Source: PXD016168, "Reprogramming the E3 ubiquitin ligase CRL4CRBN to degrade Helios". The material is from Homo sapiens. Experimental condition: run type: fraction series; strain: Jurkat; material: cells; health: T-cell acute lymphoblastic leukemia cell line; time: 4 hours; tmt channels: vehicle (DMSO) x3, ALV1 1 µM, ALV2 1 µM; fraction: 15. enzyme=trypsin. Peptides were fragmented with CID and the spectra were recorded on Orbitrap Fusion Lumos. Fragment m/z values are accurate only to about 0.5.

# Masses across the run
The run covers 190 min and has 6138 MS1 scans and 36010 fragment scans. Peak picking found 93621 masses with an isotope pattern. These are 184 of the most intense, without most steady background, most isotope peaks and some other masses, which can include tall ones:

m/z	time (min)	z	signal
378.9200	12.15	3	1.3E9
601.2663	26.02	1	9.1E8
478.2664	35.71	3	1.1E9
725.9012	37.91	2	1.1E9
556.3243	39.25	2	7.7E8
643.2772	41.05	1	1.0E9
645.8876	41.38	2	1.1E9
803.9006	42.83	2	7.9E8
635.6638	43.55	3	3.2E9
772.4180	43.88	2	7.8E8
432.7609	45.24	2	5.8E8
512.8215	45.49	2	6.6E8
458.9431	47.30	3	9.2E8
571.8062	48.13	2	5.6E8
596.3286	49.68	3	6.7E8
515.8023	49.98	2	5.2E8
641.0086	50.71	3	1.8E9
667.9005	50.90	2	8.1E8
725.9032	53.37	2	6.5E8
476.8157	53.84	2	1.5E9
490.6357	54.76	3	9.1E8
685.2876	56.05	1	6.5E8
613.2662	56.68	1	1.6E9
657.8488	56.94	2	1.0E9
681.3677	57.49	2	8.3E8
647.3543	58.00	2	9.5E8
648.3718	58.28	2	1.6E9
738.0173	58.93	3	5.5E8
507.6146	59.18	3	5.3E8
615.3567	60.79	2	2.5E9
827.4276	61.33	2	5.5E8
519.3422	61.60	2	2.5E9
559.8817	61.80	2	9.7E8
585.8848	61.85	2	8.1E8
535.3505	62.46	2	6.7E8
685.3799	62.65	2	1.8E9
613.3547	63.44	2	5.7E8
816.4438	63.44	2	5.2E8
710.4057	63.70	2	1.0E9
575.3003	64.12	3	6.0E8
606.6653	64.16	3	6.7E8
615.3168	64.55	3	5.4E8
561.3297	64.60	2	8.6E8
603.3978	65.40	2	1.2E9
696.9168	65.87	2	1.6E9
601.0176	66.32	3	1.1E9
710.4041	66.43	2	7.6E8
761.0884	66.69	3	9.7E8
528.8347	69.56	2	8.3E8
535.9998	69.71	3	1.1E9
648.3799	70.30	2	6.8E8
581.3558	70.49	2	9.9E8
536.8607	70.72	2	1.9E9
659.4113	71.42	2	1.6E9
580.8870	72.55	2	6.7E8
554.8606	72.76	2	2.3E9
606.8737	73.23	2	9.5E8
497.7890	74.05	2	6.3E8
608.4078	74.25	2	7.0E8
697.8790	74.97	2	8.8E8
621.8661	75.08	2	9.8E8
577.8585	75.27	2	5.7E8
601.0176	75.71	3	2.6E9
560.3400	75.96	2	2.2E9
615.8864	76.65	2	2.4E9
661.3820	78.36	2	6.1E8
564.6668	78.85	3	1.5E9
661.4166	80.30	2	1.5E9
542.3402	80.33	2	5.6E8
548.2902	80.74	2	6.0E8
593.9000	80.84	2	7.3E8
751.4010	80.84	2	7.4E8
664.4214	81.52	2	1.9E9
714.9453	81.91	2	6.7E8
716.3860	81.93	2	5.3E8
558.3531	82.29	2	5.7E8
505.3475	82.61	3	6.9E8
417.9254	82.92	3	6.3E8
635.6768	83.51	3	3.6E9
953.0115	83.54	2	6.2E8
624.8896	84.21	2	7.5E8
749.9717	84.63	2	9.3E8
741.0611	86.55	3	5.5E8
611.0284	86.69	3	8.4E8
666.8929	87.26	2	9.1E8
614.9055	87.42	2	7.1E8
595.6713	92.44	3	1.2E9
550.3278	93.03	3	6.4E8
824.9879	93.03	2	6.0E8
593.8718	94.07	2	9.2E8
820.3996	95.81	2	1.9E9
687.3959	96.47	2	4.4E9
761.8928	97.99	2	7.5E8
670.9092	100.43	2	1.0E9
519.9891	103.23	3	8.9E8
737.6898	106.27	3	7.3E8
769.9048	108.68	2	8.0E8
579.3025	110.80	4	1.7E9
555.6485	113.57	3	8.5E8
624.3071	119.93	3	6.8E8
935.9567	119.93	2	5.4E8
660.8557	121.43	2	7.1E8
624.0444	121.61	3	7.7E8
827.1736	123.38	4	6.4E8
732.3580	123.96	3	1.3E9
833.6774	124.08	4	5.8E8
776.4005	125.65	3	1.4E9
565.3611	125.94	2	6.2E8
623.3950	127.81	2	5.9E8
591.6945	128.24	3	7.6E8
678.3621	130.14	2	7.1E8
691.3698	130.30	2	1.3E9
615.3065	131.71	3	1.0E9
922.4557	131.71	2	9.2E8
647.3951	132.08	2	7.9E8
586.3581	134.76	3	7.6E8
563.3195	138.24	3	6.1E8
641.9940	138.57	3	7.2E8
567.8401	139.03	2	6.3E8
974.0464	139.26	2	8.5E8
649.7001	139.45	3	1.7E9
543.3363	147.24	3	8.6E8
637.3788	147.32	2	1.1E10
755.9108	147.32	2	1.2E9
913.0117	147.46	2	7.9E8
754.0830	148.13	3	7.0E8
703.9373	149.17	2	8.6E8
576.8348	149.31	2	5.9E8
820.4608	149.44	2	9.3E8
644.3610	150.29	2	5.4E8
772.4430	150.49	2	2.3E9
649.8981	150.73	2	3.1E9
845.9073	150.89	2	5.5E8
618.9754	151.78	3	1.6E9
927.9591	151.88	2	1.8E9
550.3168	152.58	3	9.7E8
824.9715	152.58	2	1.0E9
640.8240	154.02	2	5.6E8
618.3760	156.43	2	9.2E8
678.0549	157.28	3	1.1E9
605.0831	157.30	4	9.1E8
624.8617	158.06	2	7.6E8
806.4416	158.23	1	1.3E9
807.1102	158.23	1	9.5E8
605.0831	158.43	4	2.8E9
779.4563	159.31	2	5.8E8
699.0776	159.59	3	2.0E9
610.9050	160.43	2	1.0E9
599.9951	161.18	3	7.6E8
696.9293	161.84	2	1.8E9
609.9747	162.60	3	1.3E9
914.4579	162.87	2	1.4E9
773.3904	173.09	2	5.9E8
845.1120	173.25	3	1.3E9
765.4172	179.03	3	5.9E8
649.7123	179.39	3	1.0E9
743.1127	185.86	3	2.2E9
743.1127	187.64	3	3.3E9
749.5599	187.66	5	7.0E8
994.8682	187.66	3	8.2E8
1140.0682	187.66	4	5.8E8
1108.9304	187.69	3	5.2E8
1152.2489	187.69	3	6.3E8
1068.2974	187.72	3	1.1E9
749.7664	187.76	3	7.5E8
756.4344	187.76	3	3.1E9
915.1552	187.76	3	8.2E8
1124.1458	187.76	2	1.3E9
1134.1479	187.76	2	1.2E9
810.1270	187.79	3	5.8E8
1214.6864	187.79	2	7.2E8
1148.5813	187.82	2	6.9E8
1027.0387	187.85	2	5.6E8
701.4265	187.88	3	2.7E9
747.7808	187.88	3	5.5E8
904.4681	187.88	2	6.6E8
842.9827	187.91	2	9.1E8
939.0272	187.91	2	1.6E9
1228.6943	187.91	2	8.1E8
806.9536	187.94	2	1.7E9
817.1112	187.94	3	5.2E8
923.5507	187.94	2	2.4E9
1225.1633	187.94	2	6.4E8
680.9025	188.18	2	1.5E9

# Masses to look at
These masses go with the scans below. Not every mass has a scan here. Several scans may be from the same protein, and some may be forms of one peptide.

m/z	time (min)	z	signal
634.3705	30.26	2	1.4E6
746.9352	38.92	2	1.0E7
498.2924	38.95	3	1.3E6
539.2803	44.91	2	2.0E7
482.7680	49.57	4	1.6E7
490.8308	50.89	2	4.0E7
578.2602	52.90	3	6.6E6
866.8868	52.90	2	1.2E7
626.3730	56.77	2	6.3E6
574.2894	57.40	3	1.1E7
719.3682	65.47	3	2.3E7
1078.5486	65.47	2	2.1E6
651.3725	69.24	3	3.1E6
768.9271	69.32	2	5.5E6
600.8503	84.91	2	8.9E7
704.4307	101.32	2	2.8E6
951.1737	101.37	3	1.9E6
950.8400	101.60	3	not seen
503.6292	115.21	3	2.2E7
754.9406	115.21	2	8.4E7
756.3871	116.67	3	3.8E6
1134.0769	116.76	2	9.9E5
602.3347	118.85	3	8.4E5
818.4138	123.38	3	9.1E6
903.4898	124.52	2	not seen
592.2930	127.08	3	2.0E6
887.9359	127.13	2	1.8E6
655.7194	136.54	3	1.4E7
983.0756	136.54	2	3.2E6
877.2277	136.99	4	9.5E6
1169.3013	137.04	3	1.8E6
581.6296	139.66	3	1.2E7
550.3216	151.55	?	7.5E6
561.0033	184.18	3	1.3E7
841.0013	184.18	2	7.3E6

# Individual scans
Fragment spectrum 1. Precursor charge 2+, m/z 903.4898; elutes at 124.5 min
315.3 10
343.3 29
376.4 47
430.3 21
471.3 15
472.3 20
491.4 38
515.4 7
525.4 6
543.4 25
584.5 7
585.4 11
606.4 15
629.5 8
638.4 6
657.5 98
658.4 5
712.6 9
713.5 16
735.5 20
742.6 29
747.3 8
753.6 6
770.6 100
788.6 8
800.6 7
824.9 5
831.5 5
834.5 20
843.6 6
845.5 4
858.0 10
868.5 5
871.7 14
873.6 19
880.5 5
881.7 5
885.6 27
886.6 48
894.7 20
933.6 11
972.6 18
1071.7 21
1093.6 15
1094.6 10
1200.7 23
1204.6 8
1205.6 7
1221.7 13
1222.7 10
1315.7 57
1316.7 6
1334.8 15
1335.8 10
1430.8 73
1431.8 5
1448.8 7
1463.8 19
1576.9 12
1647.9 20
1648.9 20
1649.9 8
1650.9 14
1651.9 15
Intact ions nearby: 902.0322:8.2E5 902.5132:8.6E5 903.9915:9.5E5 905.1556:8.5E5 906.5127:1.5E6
Peptide: [TMT6plex]-LQ[Deamidated]IQC[Carbamidomethyl]VVEDDK[TMT6plex] (70%); else [TMT6plex]-LQIQ[Deamidated]C[Carbamidomethyl]VVEDDK[TMT6plex] (30%)
The peaks do not settle the modification site.
From: Elongation factor 1-delta (EEF1D, P29692) (or a close relative)
Annotation for the leading candidate:
376.4,y(1)
491.4,y(2)
606.4,y(3)
735.5,y(4)
834.5,y(5)
933.6,y(6)
1093.6,y(7)
1221.7,y(8)
1334.8,y(9)
1463.8,y(10)
343.3,b(1)
472.3,b(2)
585.4,b(3)
713.5,b(4)
873.6,b(5)
972.6,b(6)
1071.7,b(7)
1200.7,b(8)
1315.7,b(9)
1430.8,b(10)
1204.6,y(8)-NH3
315.3,a(1)
845.5,a(5)
894.7,precursor-H2O²⁺
1094.6,y(7) iso1
1205.6,y(8)-NH3 iso1
1222.7,y(8) iso1
1335.8,y(9) iso1
1431.8,b(10) iso1

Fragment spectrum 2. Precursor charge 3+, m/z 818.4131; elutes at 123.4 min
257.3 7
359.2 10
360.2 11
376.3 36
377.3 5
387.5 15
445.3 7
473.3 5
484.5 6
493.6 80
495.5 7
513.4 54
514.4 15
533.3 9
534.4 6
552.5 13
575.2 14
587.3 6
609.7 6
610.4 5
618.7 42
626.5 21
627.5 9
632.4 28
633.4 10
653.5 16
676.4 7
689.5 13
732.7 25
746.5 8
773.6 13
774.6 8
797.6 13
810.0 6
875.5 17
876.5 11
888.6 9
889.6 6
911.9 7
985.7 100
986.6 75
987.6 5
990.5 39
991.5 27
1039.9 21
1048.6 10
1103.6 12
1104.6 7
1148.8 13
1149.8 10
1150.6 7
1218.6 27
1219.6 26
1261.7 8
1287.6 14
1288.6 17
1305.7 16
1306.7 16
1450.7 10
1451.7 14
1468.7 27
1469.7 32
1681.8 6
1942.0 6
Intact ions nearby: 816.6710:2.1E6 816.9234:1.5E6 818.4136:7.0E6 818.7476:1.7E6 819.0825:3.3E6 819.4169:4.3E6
Peptide: [TMT6plex]-ESSVGGEDLDSYPDFLHK[TMT6plex] (99%)
From: Zinc finger protein 644 (ZNF644, Q9H582)
Annotation:
376.3,y(1)
513.4,y(2)
257.3,y(2)²⁺
626.5,y(3)
773.6,y(4)
387.5,y(4)²⁺
888.6,y(5)
985.7,y(6)
493.6,y(6)²⁺
1148.8,y(7)
575.2,y(7)²⁺
618.7,y(8)²⁺
732.7,y(10)²⁺
911.9,y(14)²⁺
359.2,b(1)
533.3,b(3)
632.4,b(4)
689.5,b(5)
746.5,b(6)
875.5,b(7)
990.5,b(8)
1103.6,b(9)
552.5,b(9)²⁺
1218.6,b(10)
1305.7,b(11)
653.5,b(11)²⁺
1468.7,b(12)
1039.9,b(17)²⁺
495.5,y(2)-H2O
1287.6,b(11)-H2O
1450.7,b(12)-H2O
377.3,y(1) iso1
514.4,y(2) iso1
627.5,y(3) iso1
633.4,b(4) iso1
774.6,y(4) iso1
876.5,b(7) iso1
889.6,y(5) iso1
986.6,y(6) iso1
991.5,b(8) iso1
1104.6,b(9) iso1
1149.8,y(7) iso1
1219.6,b(10) iso1
1306.7,b(11) iso1

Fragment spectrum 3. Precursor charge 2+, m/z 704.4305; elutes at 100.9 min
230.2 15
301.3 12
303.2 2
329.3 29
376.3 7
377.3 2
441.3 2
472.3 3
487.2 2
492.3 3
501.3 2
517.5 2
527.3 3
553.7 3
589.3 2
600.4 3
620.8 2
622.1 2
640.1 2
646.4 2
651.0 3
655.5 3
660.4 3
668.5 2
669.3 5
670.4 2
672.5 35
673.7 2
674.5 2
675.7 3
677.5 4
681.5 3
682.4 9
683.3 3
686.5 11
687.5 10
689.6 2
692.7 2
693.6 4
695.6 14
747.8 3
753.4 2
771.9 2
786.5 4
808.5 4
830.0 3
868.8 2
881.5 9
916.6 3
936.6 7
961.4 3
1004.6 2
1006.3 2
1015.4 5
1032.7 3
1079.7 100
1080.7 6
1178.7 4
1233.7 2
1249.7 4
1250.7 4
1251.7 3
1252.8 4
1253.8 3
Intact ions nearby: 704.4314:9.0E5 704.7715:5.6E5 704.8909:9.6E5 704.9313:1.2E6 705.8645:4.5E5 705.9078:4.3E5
Peptide: [TMT6plex]-VPTPALQPLSR (98%)
From: Signal-induced proliferation-associated 1-like protein 2 (SIPA1L2, Q9P2F8)
Annotation:
472.3,y(4)
600.4,y(5)
881.5,y(8)
1079.7,y(10)
329.3,b(1)
527.3,b(3)
808.5,b(6)
936.6,b(7)
1233.7,b(10)
677.5,b(5)-H2O
301.3,a(1)
695.6,precursor-H2O²⁺
1080.7,y(10) iso1

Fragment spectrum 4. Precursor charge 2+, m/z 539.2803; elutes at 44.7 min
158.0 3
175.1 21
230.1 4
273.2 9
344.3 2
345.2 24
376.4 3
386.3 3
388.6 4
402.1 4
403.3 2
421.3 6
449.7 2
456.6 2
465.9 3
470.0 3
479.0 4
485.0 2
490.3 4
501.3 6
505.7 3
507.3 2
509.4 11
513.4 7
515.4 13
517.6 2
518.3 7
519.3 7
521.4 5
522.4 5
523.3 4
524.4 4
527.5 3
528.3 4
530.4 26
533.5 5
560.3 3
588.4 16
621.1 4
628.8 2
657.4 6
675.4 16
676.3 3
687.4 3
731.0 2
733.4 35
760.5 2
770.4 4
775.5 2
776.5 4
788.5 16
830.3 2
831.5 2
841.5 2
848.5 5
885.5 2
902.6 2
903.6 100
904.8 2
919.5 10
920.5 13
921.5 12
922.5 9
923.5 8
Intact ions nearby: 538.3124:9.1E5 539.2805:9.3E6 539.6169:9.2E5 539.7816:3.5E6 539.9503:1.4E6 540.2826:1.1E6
Peptide: [TMT6plex]-DGWSLDR (99%)
From: RNA-binding protein 15 (RBM15, Q96T37)
Annotation:
175.1,y(1)
403.3,y(3)
490.3,y(4)
733.4,y(6)
345.2,b(1)
588.4,b(3)
675.4,b(4)
788.5,b(5)
903.6,b(6)
273.2,y(2)-NH3
386.3,y(3)-NH3
657.4,b(4)-H2O
770.4,b(5)-H2O
885.5,b(6)-H2O
560.3,a(3)
760.5,a(5)
530.4,precursor-H2O²⁺
904.8,b(6) iso1

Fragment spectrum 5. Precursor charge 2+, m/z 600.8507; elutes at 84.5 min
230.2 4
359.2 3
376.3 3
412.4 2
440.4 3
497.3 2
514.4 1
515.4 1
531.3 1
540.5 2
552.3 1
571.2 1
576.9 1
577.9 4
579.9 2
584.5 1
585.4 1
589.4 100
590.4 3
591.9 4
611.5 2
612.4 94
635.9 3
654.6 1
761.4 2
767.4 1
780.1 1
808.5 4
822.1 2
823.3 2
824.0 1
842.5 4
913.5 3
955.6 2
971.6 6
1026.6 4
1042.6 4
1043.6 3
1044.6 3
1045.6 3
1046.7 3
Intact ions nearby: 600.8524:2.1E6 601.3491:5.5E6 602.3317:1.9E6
Peptide: [TMT6plex]-PIGDPVFAR (99%)
From: Structural maintenance of chromosomes flexible hinge domain-containing protein 1 (SMCHD1, A6NHR9)
Annotation:
589.4,y(5)
761.4,y(7)
440.4,b(2)
612.4,b(4)
808.5,b(6)
955.6,b(7)
1026.6,b(8)
376.3,y(3)-NH3
591.9,precursor-H2O²⁺
590.4,y(5) iso1

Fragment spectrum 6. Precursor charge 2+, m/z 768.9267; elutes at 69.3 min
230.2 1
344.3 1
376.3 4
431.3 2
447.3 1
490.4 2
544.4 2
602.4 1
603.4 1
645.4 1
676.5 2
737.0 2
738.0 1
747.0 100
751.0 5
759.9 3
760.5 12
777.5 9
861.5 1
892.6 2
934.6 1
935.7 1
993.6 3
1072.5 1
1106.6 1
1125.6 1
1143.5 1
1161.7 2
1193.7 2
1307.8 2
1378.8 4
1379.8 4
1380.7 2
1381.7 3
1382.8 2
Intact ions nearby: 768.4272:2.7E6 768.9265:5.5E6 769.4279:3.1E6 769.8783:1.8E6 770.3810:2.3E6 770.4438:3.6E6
Peptide: [TMT6plex]-NSLTDTWNK[TMT6plex] (99%)
From: Outer kinetochore KNL1 complex subunit KNL1 (KNL1, Q8NG31)
Annotation:
376.3,y(1)
490.4,y(2)
676.5,y(3)
777.5,y(4)
892.6,y(5)
993.6,y(6)
1193.7,y(8)
344.3,b(1)
431.3,b(2)
544.4,b(3)
645.4,b(4)
861.5,b(6)
1161.7,b(8)
759.9,precursor-H2O²⁺

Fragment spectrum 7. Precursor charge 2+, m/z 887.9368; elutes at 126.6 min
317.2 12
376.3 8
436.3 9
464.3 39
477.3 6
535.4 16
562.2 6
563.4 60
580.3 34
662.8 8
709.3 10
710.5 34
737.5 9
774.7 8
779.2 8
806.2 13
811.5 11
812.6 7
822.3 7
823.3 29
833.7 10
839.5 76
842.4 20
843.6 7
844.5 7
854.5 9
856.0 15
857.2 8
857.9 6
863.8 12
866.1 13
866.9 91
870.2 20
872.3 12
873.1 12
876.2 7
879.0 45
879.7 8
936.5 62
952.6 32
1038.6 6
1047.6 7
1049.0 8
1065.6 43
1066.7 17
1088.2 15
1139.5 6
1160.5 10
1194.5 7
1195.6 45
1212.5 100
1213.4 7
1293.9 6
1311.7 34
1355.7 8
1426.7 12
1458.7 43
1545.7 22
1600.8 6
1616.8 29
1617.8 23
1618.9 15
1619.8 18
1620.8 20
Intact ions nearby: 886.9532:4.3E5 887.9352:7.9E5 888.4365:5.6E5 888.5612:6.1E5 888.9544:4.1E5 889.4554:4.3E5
Peptide: [TMT6plex]-SFVFELNEC[Carbamidomethyl]ASSR (99%)
From: Protein Daple (CCDC88C, Q9P219)
Annotation:
580.3,y(5)
709.3,y(6)
823.3,y(7)
936.5,y(8)
1065.6,y(9)
1212.5,y(10)
1311.7,y(11)
1458.7,y(12)
317.2,b(1)
464.3,b(2)
563.4,b(3)
710.5,b(4)
839.5,b(5)
952.6,b(6)
1066.7,b(7)
1195.6,b(8)
1355.7,b(9)
1426.7,b(10)
1600.8,b(12)
562.2,y(5)-H2O
1047.6,y(9)-H2O
1194.5,y(10)-H2O
436.3,a(2)
535.4,a(3)
811.5,a(5)
1038.6,a(7)
879.0,precursor-H2O²⁺
1213.4,y(10) iso1

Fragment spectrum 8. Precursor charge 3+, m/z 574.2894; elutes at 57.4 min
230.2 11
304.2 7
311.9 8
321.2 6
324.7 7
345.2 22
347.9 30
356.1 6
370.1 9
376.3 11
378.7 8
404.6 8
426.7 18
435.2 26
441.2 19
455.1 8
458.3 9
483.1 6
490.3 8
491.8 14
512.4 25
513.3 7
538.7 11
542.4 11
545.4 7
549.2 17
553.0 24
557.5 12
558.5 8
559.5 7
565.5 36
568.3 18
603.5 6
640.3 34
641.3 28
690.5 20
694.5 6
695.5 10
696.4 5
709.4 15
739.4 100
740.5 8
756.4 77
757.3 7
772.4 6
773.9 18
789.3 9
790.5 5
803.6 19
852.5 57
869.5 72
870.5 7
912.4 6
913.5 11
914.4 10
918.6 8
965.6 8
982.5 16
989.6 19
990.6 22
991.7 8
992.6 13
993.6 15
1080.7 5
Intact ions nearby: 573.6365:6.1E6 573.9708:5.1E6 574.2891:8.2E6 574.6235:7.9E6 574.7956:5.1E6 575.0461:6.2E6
Peptide: [TMT6plex]-YSC[Carbamidomethyl]VILDEAHER (99%)
From: ATP-dependent RNA helicase DHX33 (DHX33, Q9H6R0)
Annotation:
304.2,y(2)
441.2,y(3)
512.4,y(4)
756.4,y(6)
378.7,y(6)²⁺
869.5,y(7)
435.2,y(7)²⁺
982.5,y(8)
491.8,y(8)²⁺
640.3,b(3)
739.4,b(4)
852.5,b(5)
965.6,b(6)
1080.7,b(7)
709.4,b(10)²⁺
773.9,b(11)²⁺
568.3,precursor-H2O³⁺
513.3,y(4) iso1
740.5,b(4) iso1
757.3,y(6) iso1
870.5,y(7) iso1

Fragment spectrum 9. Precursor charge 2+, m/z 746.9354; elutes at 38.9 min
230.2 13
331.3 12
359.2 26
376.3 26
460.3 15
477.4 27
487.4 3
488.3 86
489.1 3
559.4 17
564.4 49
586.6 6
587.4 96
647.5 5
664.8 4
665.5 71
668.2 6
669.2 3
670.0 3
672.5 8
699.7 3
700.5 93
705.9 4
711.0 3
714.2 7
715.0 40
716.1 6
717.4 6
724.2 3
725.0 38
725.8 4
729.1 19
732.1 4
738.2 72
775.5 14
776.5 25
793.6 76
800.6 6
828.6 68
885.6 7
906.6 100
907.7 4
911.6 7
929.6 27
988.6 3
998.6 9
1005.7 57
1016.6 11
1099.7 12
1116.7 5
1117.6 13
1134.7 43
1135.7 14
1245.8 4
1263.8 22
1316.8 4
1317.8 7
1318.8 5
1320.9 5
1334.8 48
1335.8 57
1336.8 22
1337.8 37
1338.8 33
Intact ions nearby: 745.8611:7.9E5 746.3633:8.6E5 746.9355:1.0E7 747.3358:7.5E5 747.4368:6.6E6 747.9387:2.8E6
Peptide: [TMT6plex]-EEVIQTSTK[TMT6plex] (99%)
From: Outer kinetochore KNL1 complex subunit KNL1 (KNL1, Q8NG31)
Annotation:
376.3,y(1)
477.4,y(2)
564.4,y(3)
665.5,y(4)
793.6,y(5)
906.6,y(6)
1005.7,y(7)
1134.7,y(8)
359.2,b(1)
488.3,b(2)
587.4,b(3)
700.5,b(4)
828.6,b(5)
929.6,b(6)
1016.6,b(7)
1117.6,b(8)
647.5,y(4)-H2O
775.5,y(5)-H2O
776.5,y(5)-NH3
1116.7,y(8)-H2O
911.6,b(6)-H2O
998.6,b(7)-H2O
1099.7,b(8)-H2O
331.3,a(1)
460.3,a(2)
559.4,a(3)
672.5,a(4)
800.6,a(5)
738.2,precursor-H2O²⁺
489.1,b(2) iso1
907.7,y(6) iso1
1135.7,y(8) iso1

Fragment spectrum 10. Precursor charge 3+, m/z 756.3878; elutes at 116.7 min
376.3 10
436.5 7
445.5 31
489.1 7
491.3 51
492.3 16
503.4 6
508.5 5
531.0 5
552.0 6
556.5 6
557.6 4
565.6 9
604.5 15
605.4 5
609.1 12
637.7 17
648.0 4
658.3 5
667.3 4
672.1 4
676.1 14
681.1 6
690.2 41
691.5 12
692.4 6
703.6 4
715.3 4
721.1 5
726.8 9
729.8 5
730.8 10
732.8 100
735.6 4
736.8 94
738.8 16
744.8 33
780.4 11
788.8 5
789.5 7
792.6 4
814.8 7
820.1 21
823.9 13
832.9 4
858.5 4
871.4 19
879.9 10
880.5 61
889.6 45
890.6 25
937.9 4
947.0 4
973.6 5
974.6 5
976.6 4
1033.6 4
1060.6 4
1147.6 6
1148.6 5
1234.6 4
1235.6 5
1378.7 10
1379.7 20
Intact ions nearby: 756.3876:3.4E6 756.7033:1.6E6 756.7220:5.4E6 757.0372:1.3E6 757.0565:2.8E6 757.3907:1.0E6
Peptide: [TMT6plex]-WLEEADSSSGSPTSIDK[TMT6plex] (99%)
From: POU domain, class 3, transcription factor 2 (POU3F2, P20265)
Annotation:
376.3,y(1)
491.3,y(2)
691.5,y(4)
792.6,y(5)
889.6,y(6)
445.5,y(6)²⁺
976.6,y(7)
1033.6,y(8)
648.0,y(11)²⁺
658.3,b(3)
858.5,b(5)
973.6,b(6)
1060.6,b(7)
1147.6,b(8)
1234.6,b(9)
1378.7,b(11)
690.2,b(11)²⁺
738.8,b(12)²⁺
565.6,b(8)-H2O²⁺
609.1,b(9)-H2O²⁺
879.9,b(15)-H2O²⁺
604.5,y(3) or y(10)²⁺
492.3,y(2) iso1
692.4,y(4) iso1
890.6,y(6) iso1
1148.6,b(8) iso1

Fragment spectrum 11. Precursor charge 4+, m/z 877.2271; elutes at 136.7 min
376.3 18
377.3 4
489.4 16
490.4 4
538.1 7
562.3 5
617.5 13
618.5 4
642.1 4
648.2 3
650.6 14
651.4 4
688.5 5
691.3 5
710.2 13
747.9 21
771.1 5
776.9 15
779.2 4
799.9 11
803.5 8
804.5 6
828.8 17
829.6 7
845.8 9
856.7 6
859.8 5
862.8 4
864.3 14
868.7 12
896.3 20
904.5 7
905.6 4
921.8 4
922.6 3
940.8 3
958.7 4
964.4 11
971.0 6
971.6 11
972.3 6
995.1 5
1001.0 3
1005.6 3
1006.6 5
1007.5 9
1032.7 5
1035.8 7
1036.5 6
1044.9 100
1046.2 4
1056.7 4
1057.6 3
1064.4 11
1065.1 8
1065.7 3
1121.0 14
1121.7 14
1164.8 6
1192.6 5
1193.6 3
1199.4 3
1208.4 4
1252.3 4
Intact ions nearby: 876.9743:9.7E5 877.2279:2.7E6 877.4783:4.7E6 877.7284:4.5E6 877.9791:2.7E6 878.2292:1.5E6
Peptide: [TMT6plex]-VVEC[Carbamidomethyl]K[TMT6plex]PQPC[Carbamidomethyl]VVSVEGLSSSTTDAQLK[TMT6plex] (99%)
From: RNA-binding protein 33 (RBM33, Q96EV2)
Annotation:
376.3,y(1)
489.4,y(2)
617.5,y(3)
688.5,y(4)
803.5,y(5)
904.5,y(6)
1005.6,y(7)
650.6,b(7)²⁺
828.8,b(10)²⁺
1064.4,b(15)²⁺
1121.0,b(16)²⁺
1056.7,b(5)-H2O
377.3,y(1) iso1
490.4,y(2) iso1
618.5,y(3) iso1
905.6,y(6) iso1

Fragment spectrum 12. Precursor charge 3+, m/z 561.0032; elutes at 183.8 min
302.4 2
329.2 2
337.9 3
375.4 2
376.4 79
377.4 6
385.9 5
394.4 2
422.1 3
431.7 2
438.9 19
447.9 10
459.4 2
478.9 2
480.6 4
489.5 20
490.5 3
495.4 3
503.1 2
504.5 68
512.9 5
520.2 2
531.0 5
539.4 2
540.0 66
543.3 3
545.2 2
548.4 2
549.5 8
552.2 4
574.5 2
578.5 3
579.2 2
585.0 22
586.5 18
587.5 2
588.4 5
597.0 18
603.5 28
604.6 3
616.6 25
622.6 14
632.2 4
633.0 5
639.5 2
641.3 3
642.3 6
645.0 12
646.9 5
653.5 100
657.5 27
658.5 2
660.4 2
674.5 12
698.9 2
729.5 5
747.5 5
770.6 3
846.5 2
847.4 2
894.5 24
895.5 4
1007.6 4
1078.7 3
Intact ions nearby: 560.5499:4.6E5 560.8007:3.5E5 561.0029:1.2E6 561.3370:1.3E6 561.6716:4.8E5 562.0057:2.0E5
Peptide: [TMT6plex]-IDTTSFLANLK[TMT6plex] (99%)
From: Outer kinetochore KNL1 complex subunit KNL1 (KNL1, Q8NG31)
Annotation:
376.4,y(1)
489.5,y(2)
603.5,y(3)
674.5,y(4)
337.9,y(4)²⁺
660.4,b(4)
747.5,b(5)
894.5,b(6)
447.9,b(6)²⁺
1007.6,b(7)
504.5,b(7)²⁺
1078.7,b(8)
540.0,b(8)²⁺
597.0,b(9)²⁺
653.5,b(10)²⁺
586.5,y(3)-NH3
657.5,y(4)-NH3
770.6,y(5)-NH3
729.5,b(5)-H2O
438.9,b(6)-H2O²⁺
495.4,b(7)-H2O²⁺
377.4,y(1) iso1
490.5,y(2) iso1
587.5,y(3)-NH3 iso1
604.6,y(3) iso1
658.5,y(4)-NH3 iso1
895.5,b(6) iso1

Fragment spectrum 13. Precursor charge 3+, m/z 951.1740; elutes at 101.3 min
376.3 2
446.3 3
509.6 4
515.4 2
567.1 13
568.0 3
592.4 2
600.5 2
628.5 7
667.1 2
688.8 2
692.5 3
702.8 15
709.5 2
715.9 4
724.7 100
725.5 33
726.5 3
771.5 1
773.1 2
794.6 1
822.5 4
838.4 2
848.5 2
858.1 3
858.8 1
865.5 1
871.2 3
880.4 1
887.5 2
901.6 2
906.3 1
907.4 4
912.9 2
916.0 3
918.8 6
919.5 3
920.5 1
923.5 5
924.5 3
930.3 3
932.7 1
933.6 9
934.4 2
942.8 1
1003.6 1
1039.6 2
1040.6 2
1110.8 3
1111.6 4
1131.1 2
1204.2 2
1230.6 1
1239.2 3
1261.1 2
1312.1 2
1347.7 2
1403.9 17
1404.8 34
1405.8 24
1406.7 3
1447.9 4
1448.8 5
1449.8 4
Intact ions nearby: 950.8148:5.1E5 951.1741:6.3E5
Peptide: [TMT6plex]-TDVK[TMT6plex]DDLSDPPVASSC[Carbamidomethyl]ISEK[TMT6plex] via the M+1 peak (99%)
From: Spindle and kinetochore-associated protein 3 (SKA3, Q8IX90)
Annotation:
592.4,y(3)
1110.8,y(8)
1403.9,y(11)
702.8,y(11)²⁺
446.3,b(2)
509.6,b(5)²⁺
567.1,b(6)²⁺
1447.9,b(9)
724.7,b(9)²⁺
871.2,b(12)²⁺

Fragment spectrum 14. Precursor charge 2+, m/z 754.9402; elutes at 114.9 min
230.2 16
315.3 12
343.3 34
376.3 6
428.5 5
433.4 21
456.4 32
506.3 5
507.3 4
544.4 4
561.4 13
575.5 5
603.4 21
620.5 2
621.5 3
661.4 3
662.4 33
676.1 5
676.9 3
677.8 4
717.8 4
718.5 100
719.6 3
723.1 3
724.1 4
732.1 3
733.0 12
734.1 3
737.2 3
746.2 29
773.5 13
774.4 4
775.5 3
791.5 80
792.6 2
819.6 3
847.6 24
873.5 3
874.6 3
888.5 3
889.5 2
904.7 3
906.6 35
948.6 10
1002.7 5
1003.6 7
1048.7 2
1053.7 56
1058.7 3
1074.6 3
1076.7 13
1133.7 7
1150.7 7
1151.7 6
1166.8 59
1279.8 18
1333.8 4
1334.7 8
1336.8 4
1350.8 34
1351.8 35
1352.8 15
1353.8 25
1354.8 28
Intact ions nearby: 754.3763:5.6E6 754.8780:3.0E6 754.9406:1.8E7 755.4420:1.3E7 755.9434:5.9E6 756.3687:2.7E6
Peptide: [TMT6plex]-LLFDETQGK[TMT6plex] (99%)
From: Structural maintenance of chromosomes flexible hinge domain-containing protein 1 (SMCHD1, A6NHR9)
Annotation:
376.3,y(1)
433.4,y(2)
561.4,y(3)
662.4,y(4)
791.5,y(5)
906.6,y(6)
1053.7,y(7)
1166.8,y(8)
343.3,b(1)
456.4,b(2)
603.4,b(3)
718.5,b(4)
847.6,b(5)
948.6,b(6)
1076.7,b(7)
1133.7,b(8)
544.4,y(3)-NH3
773.5,y(5)-H2O
888.5,y(6)-H2O
1058.7,b(7)-H2O
315.3,a(1)
428.5,a(2)
575.5,a(3)
819.6,a(5)
1048.7,a(7)
746.2,precursor-H2O²⁺
719.6,b(4) iso1
792.6,y(5) iso1

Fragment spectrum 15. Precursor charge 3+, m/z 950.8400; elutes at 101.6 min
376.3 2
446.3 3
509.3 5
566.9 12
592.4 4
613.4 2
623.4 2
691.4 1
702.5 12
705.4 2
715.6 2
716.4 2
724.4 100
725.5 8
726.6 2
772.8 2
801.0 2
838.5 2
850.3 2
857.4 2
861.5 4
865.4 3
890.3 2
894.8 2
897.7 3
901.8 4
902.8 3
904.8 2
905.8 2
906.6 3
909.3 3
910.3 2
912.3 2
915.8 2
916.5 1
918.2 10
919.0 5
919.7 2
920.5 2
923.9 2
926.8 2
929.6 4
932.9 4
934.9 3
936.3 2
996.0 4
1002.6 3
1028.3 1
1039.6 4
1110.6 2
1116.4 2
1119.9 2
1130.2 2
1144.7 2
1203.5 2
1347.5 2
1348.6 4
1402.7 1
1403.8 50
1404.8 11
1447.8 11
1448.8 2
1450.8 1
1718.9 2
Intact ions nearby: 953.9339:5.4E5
Peptide: [TMT6plex]-TDVK[TMT6plex]DDLSDPPVASSC[Carbamidomethyl]ISEK[TMT6plex] (99%)
From: Spindle and kinetochore-associated protein 3 (SKA3, Q8IX90)
Annotation:
376.3,y(1)
592.4,y(3)
705.4,y(4)
865.4,y(5)
1039.6,y(7)
1110.6,y(8)
1403.8,y(11)
702.5,y(11)²⁺
1718.9,y(14)
446.3,b(2)
509.3,b(5)²⁺
566.9,b(6)²⁺
1447.8,b(9)
724.4,b(9)²⁺
906.6,b(13)²⁺
1130.2,b(17)²⁺
897.7,b(13)-H2O²⁺
1404.8,y(11) iso1
1448.8,b(9) iso1

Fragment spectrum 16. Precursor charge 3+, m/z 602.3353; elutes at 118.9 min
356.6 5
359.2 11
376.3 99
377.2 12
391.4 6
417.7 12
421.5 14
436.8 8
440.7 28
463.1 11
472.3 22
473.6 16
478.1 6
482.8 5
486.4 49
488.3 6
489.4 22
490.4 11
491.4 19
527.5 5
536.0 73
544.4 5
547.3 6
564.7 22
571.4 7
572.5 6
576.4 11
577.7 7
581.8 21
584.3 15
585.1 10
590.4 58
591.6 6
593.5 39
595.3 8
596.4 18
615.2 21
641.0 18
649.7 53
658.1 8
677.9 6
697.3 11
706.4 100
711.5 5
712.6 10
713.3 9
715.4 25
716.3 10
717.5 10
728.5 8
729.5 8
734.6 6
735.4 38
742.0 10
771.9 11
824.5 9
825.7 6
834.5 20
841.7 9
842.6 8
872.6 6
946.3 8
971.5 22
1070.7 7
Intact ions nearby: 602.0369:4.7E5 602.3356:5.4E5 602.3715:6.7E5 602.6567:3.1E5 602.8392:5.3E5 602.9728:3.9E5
Peptide: [TMT6plex]-LQIQC[Carbamidomethyl]VVEDDK[TMT6plex] (99%)
From: Elongation factor 1-delta (EEF1D, P29692) (or a close relative)
Annotation:
376.3,y(1)
491.4,y(2)
735.4,y(4)
834.5,y(5)
417.7,y(5)²⁺
547.3,y(7)²⁺
584.3,b(3)
712.6,b(4)
872.6,b(5)
436.8,b(5)²⁺
971.5,b(6)
486.4,b(6)²⁺
1070.7,b(7)
536.0,b(7)²⁺
658.1,b(9)²⁺
715.4,b(10)²⁺
706.4,b(10)-H2O²⁺
596.4,precursor-H2O³⁺
377.2,y(1) iso1

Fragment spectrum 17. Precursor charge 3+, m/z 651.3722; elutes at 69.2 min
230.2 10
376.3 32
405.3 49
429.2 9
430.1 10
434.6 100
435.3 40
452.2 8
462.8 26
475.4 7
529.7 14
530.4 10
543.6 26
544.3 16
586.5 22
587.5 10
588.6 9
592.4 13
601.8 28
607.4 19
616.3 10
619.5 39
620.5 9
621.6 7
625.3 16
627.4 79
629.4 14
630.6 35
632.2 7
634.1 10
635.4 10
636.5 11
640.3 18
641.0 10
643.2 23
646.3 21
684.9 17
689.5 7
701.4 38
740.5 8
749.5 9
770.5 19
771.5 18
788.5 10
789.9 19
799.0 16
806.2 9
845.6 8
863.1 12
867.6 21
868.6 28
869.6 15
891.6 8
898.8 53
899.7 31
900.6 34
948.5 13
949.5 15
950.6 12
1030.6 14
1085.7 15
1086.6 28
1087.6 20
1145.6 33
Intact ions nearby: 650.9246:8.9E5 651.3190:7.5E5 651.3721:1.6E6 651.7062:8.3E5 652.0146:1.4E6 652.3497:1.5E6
Peptide: [TMT6plex]-DYLQAQHPPSPIK[TMT6plex] (75%)
From: Protein Daple (CCDC88C, Q9P219), if the peptide is right
Annotation:
376.3,y(1)
586.5,y(3)
770.5,y(5)
867.6,y(6)
434.6,y(6)²⁺
749.5,b(4)
948.5,b(6)
1085.7,b(7)
543.6,b(7)²⁺
640.3,b(9)²⁺
632.2,b(9)-NH3²⁺
587.5,y(3) iso1

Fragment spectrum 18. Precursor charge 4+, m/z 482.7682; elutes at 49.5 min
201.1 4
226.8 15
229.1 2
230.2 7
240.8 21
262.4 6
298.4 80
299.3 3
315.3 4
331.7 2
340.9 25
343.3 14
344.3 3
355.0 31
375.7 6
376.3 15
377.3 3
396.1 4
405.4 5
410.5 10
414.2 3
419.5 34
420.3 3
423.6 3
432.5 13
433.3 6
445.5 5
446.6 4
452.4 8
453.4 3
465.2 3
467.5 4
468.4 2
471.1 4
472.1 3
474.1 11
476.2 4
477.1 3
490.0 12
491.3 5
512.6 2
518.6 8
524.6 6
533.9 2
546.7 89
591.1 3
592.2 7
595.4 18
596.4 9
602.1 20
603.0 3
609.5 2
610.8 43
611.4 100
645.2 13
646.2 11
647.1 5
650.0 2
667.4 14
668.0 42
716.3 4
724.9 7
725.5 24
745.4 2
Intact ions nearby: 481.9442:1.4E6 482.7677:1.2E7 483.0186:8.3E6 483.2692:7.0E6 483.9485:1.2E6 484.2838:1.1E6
Peptide: [TMT6plex]-LHDLELDRDTDK[TMT6plex] (99%)
From: Protein Daple (CCDC88C, Q9P219)
Annotation:
376.3,y(1)
432.5,y(5)²⁺
490.0,y(6)²⁺
546.7,y(7)²⁺
610.8,y(8)²⁺
667.4,y(9)²⁺
343.3,b(1)
240.8,b(2)²⁺
595.4,b(3)
298.4,b(3)²⁺
355.0,b(4)²⁺
419.5,b(5)²⁺
518.6,b(11)³⁺
315.3,a(1)
452.4,a(2)
377.3,y(1) iso1
596.4,b(3) iso1

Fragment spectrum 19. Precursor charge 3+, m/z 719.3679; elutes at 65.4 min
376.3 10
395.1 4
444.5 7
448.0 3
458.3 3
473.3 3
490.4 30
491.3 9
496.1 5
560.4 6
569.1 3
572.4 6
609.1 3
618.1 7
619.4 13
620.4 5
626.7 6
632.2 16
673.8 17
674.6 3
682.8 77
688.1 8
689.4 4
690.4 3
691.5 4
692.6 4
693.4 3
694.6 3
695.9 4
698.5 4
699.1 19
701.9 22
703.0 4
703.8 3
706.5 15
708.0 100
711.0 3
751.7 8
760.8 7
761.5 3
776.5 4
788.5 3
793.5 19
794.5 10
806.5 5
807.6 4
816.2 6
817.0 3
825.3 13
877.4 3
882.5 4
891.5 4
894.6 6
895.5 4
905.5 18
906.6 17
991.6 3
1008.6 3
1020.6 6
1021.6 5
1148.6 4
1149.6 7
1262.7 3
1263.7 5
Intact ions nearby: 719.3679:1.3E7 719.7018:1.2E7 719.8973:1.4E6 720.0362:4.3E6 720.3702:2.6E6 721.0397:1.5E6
Peptide: [TMT6plex]-EVNFSVDQNTSSENK[TMT6plex] (99%)
From: Outer kinetochore KNL1 complex subunit KNL1 (KNL1, Q8NG31)
Annotation:
376.3,y(1)
490.4,y(2)
619.4,y(3)
706.5,y(4)
793.5,y(5)
894.6,y(6)
1008.6,y(7)
458.3,b(2)
572.4,b(3)
806.5,b(5)
905.5,b(6)
1020.6,b(7)
1148.6,b(8)
1262.7,b(9)
632.2,b(9)²⁺
682.8,b(10)²⁺
473.3,y(2)-NH3
689.4,y(4)-NH3
991.6,y(7)-NH3
788.5,b(5)-H2O
491.3,y(2) iso1
620.4,y(3) iso1
794.5,y(5) iso1
895.5,y(6) iso1

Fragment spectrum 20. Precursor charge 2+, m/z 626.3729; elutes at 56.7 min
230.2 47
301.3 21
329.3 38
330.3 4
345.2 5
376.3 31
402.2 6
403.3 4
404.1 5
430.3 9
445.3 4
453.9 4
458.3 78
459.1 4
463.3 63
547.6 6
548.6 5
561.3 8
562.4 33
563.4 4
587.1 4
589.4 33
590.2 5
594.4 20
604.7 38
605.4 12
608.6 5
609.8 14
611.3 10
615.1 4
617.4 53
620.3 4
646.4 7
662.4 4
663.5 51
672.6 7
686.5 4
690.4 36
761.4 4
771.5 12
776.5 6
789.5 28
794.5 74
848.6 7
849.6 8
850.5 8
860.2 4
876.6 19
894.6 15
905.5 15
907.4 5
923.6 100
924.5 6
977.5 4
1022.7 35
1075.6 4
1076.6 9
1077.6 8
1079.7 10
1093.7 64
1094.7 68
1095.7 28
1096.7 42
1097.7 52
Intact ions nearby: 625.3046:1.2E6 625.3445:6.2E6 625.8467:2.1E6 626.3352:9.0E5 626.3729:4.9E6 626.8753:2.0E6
Peptide: [TMT6plex]-VEMTVSK[TMT6plex] (99%)
From: Queuine tRNA-ribosyltransferase accessory subunit 2 (QTRT2, Q9H974)
Annotation:
376.3,y(1)
463.3,y(2)
562.4,y(3)
663.5,y(4)
794.5,y(5)
923.6,y(6)
329.3,b(1)
458.3,b(2)
589.4,b(3)
690.4,b(4)
789.5,b(5)
876.6,b(6)
646.4,y(4)-NH3
776.5,y(5)-H2O
905.5,y(6)-H2O
771.5,b(5)-H2O
301.3,a(1)
430.3,a(2)
561.3,a(3)
662.4,a(4)
848.6,a(6)
617.4,precursor-H2O²⁺
563.4,y(3) iso1
590.2,b(3) iso1
924.5,y(6) iso1

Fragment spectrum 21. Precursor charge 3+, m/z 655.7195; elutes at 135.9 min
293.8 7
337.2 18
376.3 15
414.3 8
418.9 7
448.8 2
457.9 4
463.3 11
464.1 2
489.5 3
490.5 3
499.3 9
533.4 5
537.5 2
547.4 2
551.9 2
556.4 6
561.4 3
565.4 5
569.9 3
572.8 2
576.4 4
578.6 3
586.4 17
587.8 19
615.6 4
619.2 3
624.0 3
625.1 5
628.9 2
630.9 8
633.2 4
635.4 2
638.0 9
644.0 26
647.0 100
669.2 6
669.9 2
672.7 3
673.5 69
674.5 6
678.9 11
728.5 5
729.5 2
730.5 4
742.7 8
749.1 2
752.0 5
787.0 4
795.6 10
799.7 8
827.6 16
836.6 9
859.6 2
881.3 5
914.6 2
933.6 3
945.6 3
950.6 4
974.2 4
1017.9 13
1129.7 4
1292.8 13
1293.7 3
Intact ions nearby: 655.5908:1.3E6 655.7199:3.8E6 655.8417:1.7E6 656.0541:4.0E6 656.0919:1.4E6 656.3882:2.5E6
Peptide: [TMT6plex]-NSIALVSTNYPLSK[TMT6plex] (99%)
From: Spindle and kinetochore-associated protein 3 (SKA3, Q8IX90)
Annotation:
376.3,y(1)
463.3,y(2)
576.4,y(3)
673.5,y(4)
337.2,y(4)²⁺
836.6,y(5)
418.9,y(5)²⁺
950.6,y(6)
569.9,y(8)²⁺
615.6,b(4)
728.5,b(5)
827.6,b(6)
914.6,b(7)
457.9,b(7)²⁺
1129.7,b(9)
565.4,b(9)²⁺
1292.8,b(10)
647.0,b(10)²⁺
752.0,b(12)²⁺
795.6,b(13)²⁺
933.6,y(6)-NH3
414.3,b(2)-NH3
448.8,b(7)-H2O²⁺
499.3,b(8)-H2O²⁺
556.4,b(9)-H2O²⁺
638.0,b(10)-H2O²⁺
464.1,y(2) iso1
674.5,y(4) iso1
729.5,b(5) iso1
1293.7,b(10) iso1

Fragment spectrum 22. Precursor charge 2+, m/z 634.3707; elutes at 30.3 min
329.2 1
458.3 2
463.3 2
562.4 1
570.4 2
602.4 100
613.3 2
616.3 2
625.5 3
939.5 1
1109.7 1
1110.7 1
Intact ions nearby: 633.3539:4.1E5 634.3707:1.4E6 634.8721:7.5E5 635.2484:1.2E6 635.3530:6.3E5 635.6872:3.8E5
Against scan 20, this peptide measures about 16.00 Da heavier. Shared peaks include scan 20's b(1), b(2), y(2) and y(3).
Peptide: [TMT6plex]-VEM[Oxidation]TVSK[TMT6plex] (90%)
From: Queuine tRNA-ribosyltransferase accessory subunit 2 (QTRT2, Q9H974)
Annotation:
463.3,y(2)
562.4,y(3)
329.2,b(1)
458.3,b(2)
625.5,precursor-H2O²⁺

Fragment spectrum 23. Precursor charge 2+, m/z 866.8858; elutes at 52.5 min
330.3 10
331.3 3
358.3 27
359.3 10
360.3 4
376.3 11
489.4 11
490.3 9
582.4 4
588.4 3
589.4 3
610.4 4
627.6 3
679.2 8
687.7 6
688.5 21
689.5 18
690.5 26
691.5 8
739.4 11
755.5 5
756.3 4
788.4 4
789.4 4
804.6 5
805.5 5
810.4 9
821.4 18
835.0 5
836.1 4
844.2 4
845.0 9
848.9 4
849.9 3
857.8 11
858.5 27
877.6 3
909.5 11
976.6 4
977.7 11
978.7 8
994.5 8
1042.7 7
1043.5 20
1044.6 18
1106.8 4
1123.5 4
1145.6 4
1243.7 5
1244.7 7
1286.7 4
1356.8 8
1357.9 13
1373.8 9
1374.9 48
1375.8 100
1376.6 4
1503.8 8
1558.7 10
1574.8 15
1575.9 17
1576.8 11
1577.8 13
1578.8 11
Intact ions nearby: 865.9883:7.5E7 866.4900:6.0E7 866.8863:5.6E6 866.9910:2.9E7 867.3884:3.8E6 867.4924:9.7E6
Peptide: [TMT6plex]-GC[Carbamidomethyl]YEAVC[Carbamidomethyl]C[Carbamidomethyl]LSER (90%)
From: DNA-binding protein inhibitor ID-3 (ID3, Q02535)
Annotation:
994.5,y(8)
1123.5,y(9)
1286.7,y(10)
610.4,b(3)
739.4,b(4)
810.4,b(5)
909.5,b(6)
1558.7,b(11)
976.6,y(8)-H2O
582.4,a(3)
857.8,precursor-H2O²⁺

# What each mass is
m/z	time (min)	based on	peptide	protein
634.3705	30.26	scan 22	[TMT6plex]-VEM[Oxidation]TVSK[TMT6plex]	QTRT2
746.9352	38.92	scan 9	[TMT6plex]-EEVIQTSTK[TMT6plex]	KNL1
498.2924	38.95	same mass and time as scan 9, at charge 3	[TMT6plex]-EEVIQTSTK[TMT6plex]	KNL1
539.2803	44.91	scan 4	[TMT6plex]-DGWSLDR	RBM15
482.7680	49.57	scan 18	[TMT6plex]-LHDLELDRDTDK[TMT6plex]	CCDC88C
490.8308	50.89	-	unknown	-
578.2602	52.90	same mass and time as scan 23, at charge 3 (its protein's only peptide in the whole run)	[TMT6plex]-GC[Carbamidomethyl]YEAVC[Carbamidomethyl]C[Carbamidomethyl]LSER	ID3 (rests on one peptide)
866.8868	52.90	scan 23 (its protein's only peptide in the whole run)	[TMT6plex]-GC[Carbamidomethyl]YEAVC[Carbamidomethyl]C[Carbamidomethyl]LSER	ID3 (rests on one peptide)
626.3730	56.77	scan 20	[TMT6plex]-VEMTVSK[TMT6plex]	QTRT2
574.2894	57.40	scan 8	[TMT6plex]-YSC[Carbamidomethyl]VILDEAHER	DHX33
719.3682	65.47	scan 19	[TMT6plex]-EVNFSVDQNTSSENK[TMT6plex]	KNL1
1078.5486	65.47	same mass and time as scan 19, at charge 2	[TMT6plex]-EVNFSVDQNTSSENK[TMT6plex]	KNL1
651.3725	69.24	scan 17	[TMT6plex]-DYLQAQHPPSPIK[TMT6plex] (uncertain)	CCDC88C, if the peptide is right
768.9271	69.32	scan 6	[TMT6plex]-NSLTDTWNK[TMT6plex]	KNL1
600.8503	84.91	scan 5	[TMT6plex]-PIGDPVFAR	SMCHD1
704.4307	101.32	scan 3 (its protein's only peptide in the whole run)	[TMT6plex]-VPTPALQPLSR	SIPA1L2 (rests on one peptide)
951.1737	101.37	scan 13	[TMT6plex]-TDVK[TMT6plex]DDLSDPPVASSC[Carbamidomethyl]ISEK[TMT6plex] via the M+1 peak	SKA3
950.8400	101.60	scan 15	[TMT6plex]-TDVK[TMT6plex]DDLSDPPVASSC[Carbamidomethyl]ISEK[TMT6plex]	SKA3
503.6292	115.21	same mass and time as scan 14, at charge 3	[TMT6plex]-LLFDETQGK[TMT6plex]	SMCHD1
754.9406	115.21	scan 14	[TMT6plex]-LLFDETQGK[TMT6plex]	SMCHD1
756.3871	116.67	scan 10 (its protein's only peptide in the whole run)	[TMT6plex]-WLEEADSSSGSPTSIDK[TMT6plex]	POU3F2 (rests on one peptide)
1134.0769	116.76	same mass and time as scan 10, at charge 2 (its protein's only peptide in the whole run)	[TMT6plex]-WLEEADSSSGSPTSIDK[TMT6plex]	POU3F2 (rests on one peptide)
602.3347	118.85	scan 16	[TMT6plex]-LQIQC[Carbamidomethyl]VVEDDK[TMT6plex]	EEF1D (or a close relative)
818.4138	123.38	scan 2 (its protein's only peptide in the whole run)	[TMT6plex]-ESSVGGEDLDSYPDFLHK[TMT6plex]	ZNF644 (rests on one peptide)
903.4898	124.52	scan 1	[TMT6plex]-LQ[Deamidated]IQC[Carbamidomethyl]VVEDDK[TMT6plex] (site uncertain)	EEF1D (or a close relative)
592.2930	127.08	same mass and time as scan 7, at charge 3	[TMT6plex]-SFVFELNEC[Carbamidomethyl]ASSR	CCDC88C
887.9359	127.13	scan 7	[TMT6plex]-SFVFELNEC[Carbamidomethyl]ASSR	CCDC88C
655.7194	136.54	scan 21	[TMT6plex]-NSIALVSTNYPLSK[TMT6plex]	SKA3
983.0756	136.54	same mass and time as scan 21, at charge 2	[TMT6plex]-NSIALVSTNYPLSK[TMT6plex]	SKA3
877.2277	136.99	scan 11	[TMT6plex]-VVEC[Carbamidomethyl]K[TMT6plex]PQPC[Carbamidomethyl]VVSVEGLSSSTTDAQLK[TMT6plex]	RBM33
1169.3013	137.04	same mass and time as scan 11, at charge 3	[TMT6plex]-VVEC[Carbamidomethyl]K[TMT6plex]PQPC[Carbamidomethyl]VVSVEGLSSSTTDAQLK[TMT6plex]	RBM33
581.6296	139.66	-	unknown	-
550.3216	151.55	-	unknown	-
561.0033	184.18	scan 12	[TMT6plex]-IDTTSFLANLK[TMT6plex]	KNL1
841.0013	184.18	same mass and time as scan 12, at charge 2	[TMT6plex]-IDTTSFLANLK[TMT6plex]	KNL1

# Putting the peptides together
- Scans 5 and 14: 2 peptides of Structural maintenance of chromosomes flexible hinge domain-containing protein 1 (SMCHD1, A6NHR9). These scans cover residues 169-177 and 1803-1811 of its 2005 residues.
- Scans 6, 9, 12 and 19: 4 peptides of Outer kinetochore KNL1 complex subunit KNL1 (KNL1, Q8NG31). These scans cover residues 203-213, 224-238, 658-666 and 1394-1402 of its 2342 residues.
- Scans 7 and 18: 2 peptides of Protein Daple (CCDC88C, Q9P219). These scans cover residues 394-405 and 452-464 of its 2028 residues. Scan 17 may belong here too.
- Scans 13, 15 and 21: 2 peptides of Spindle and kinetochore-associated protein 3 (SKA3, Q8IX90). These scans cover residues 132-151 and 301-314 of its 412 residues.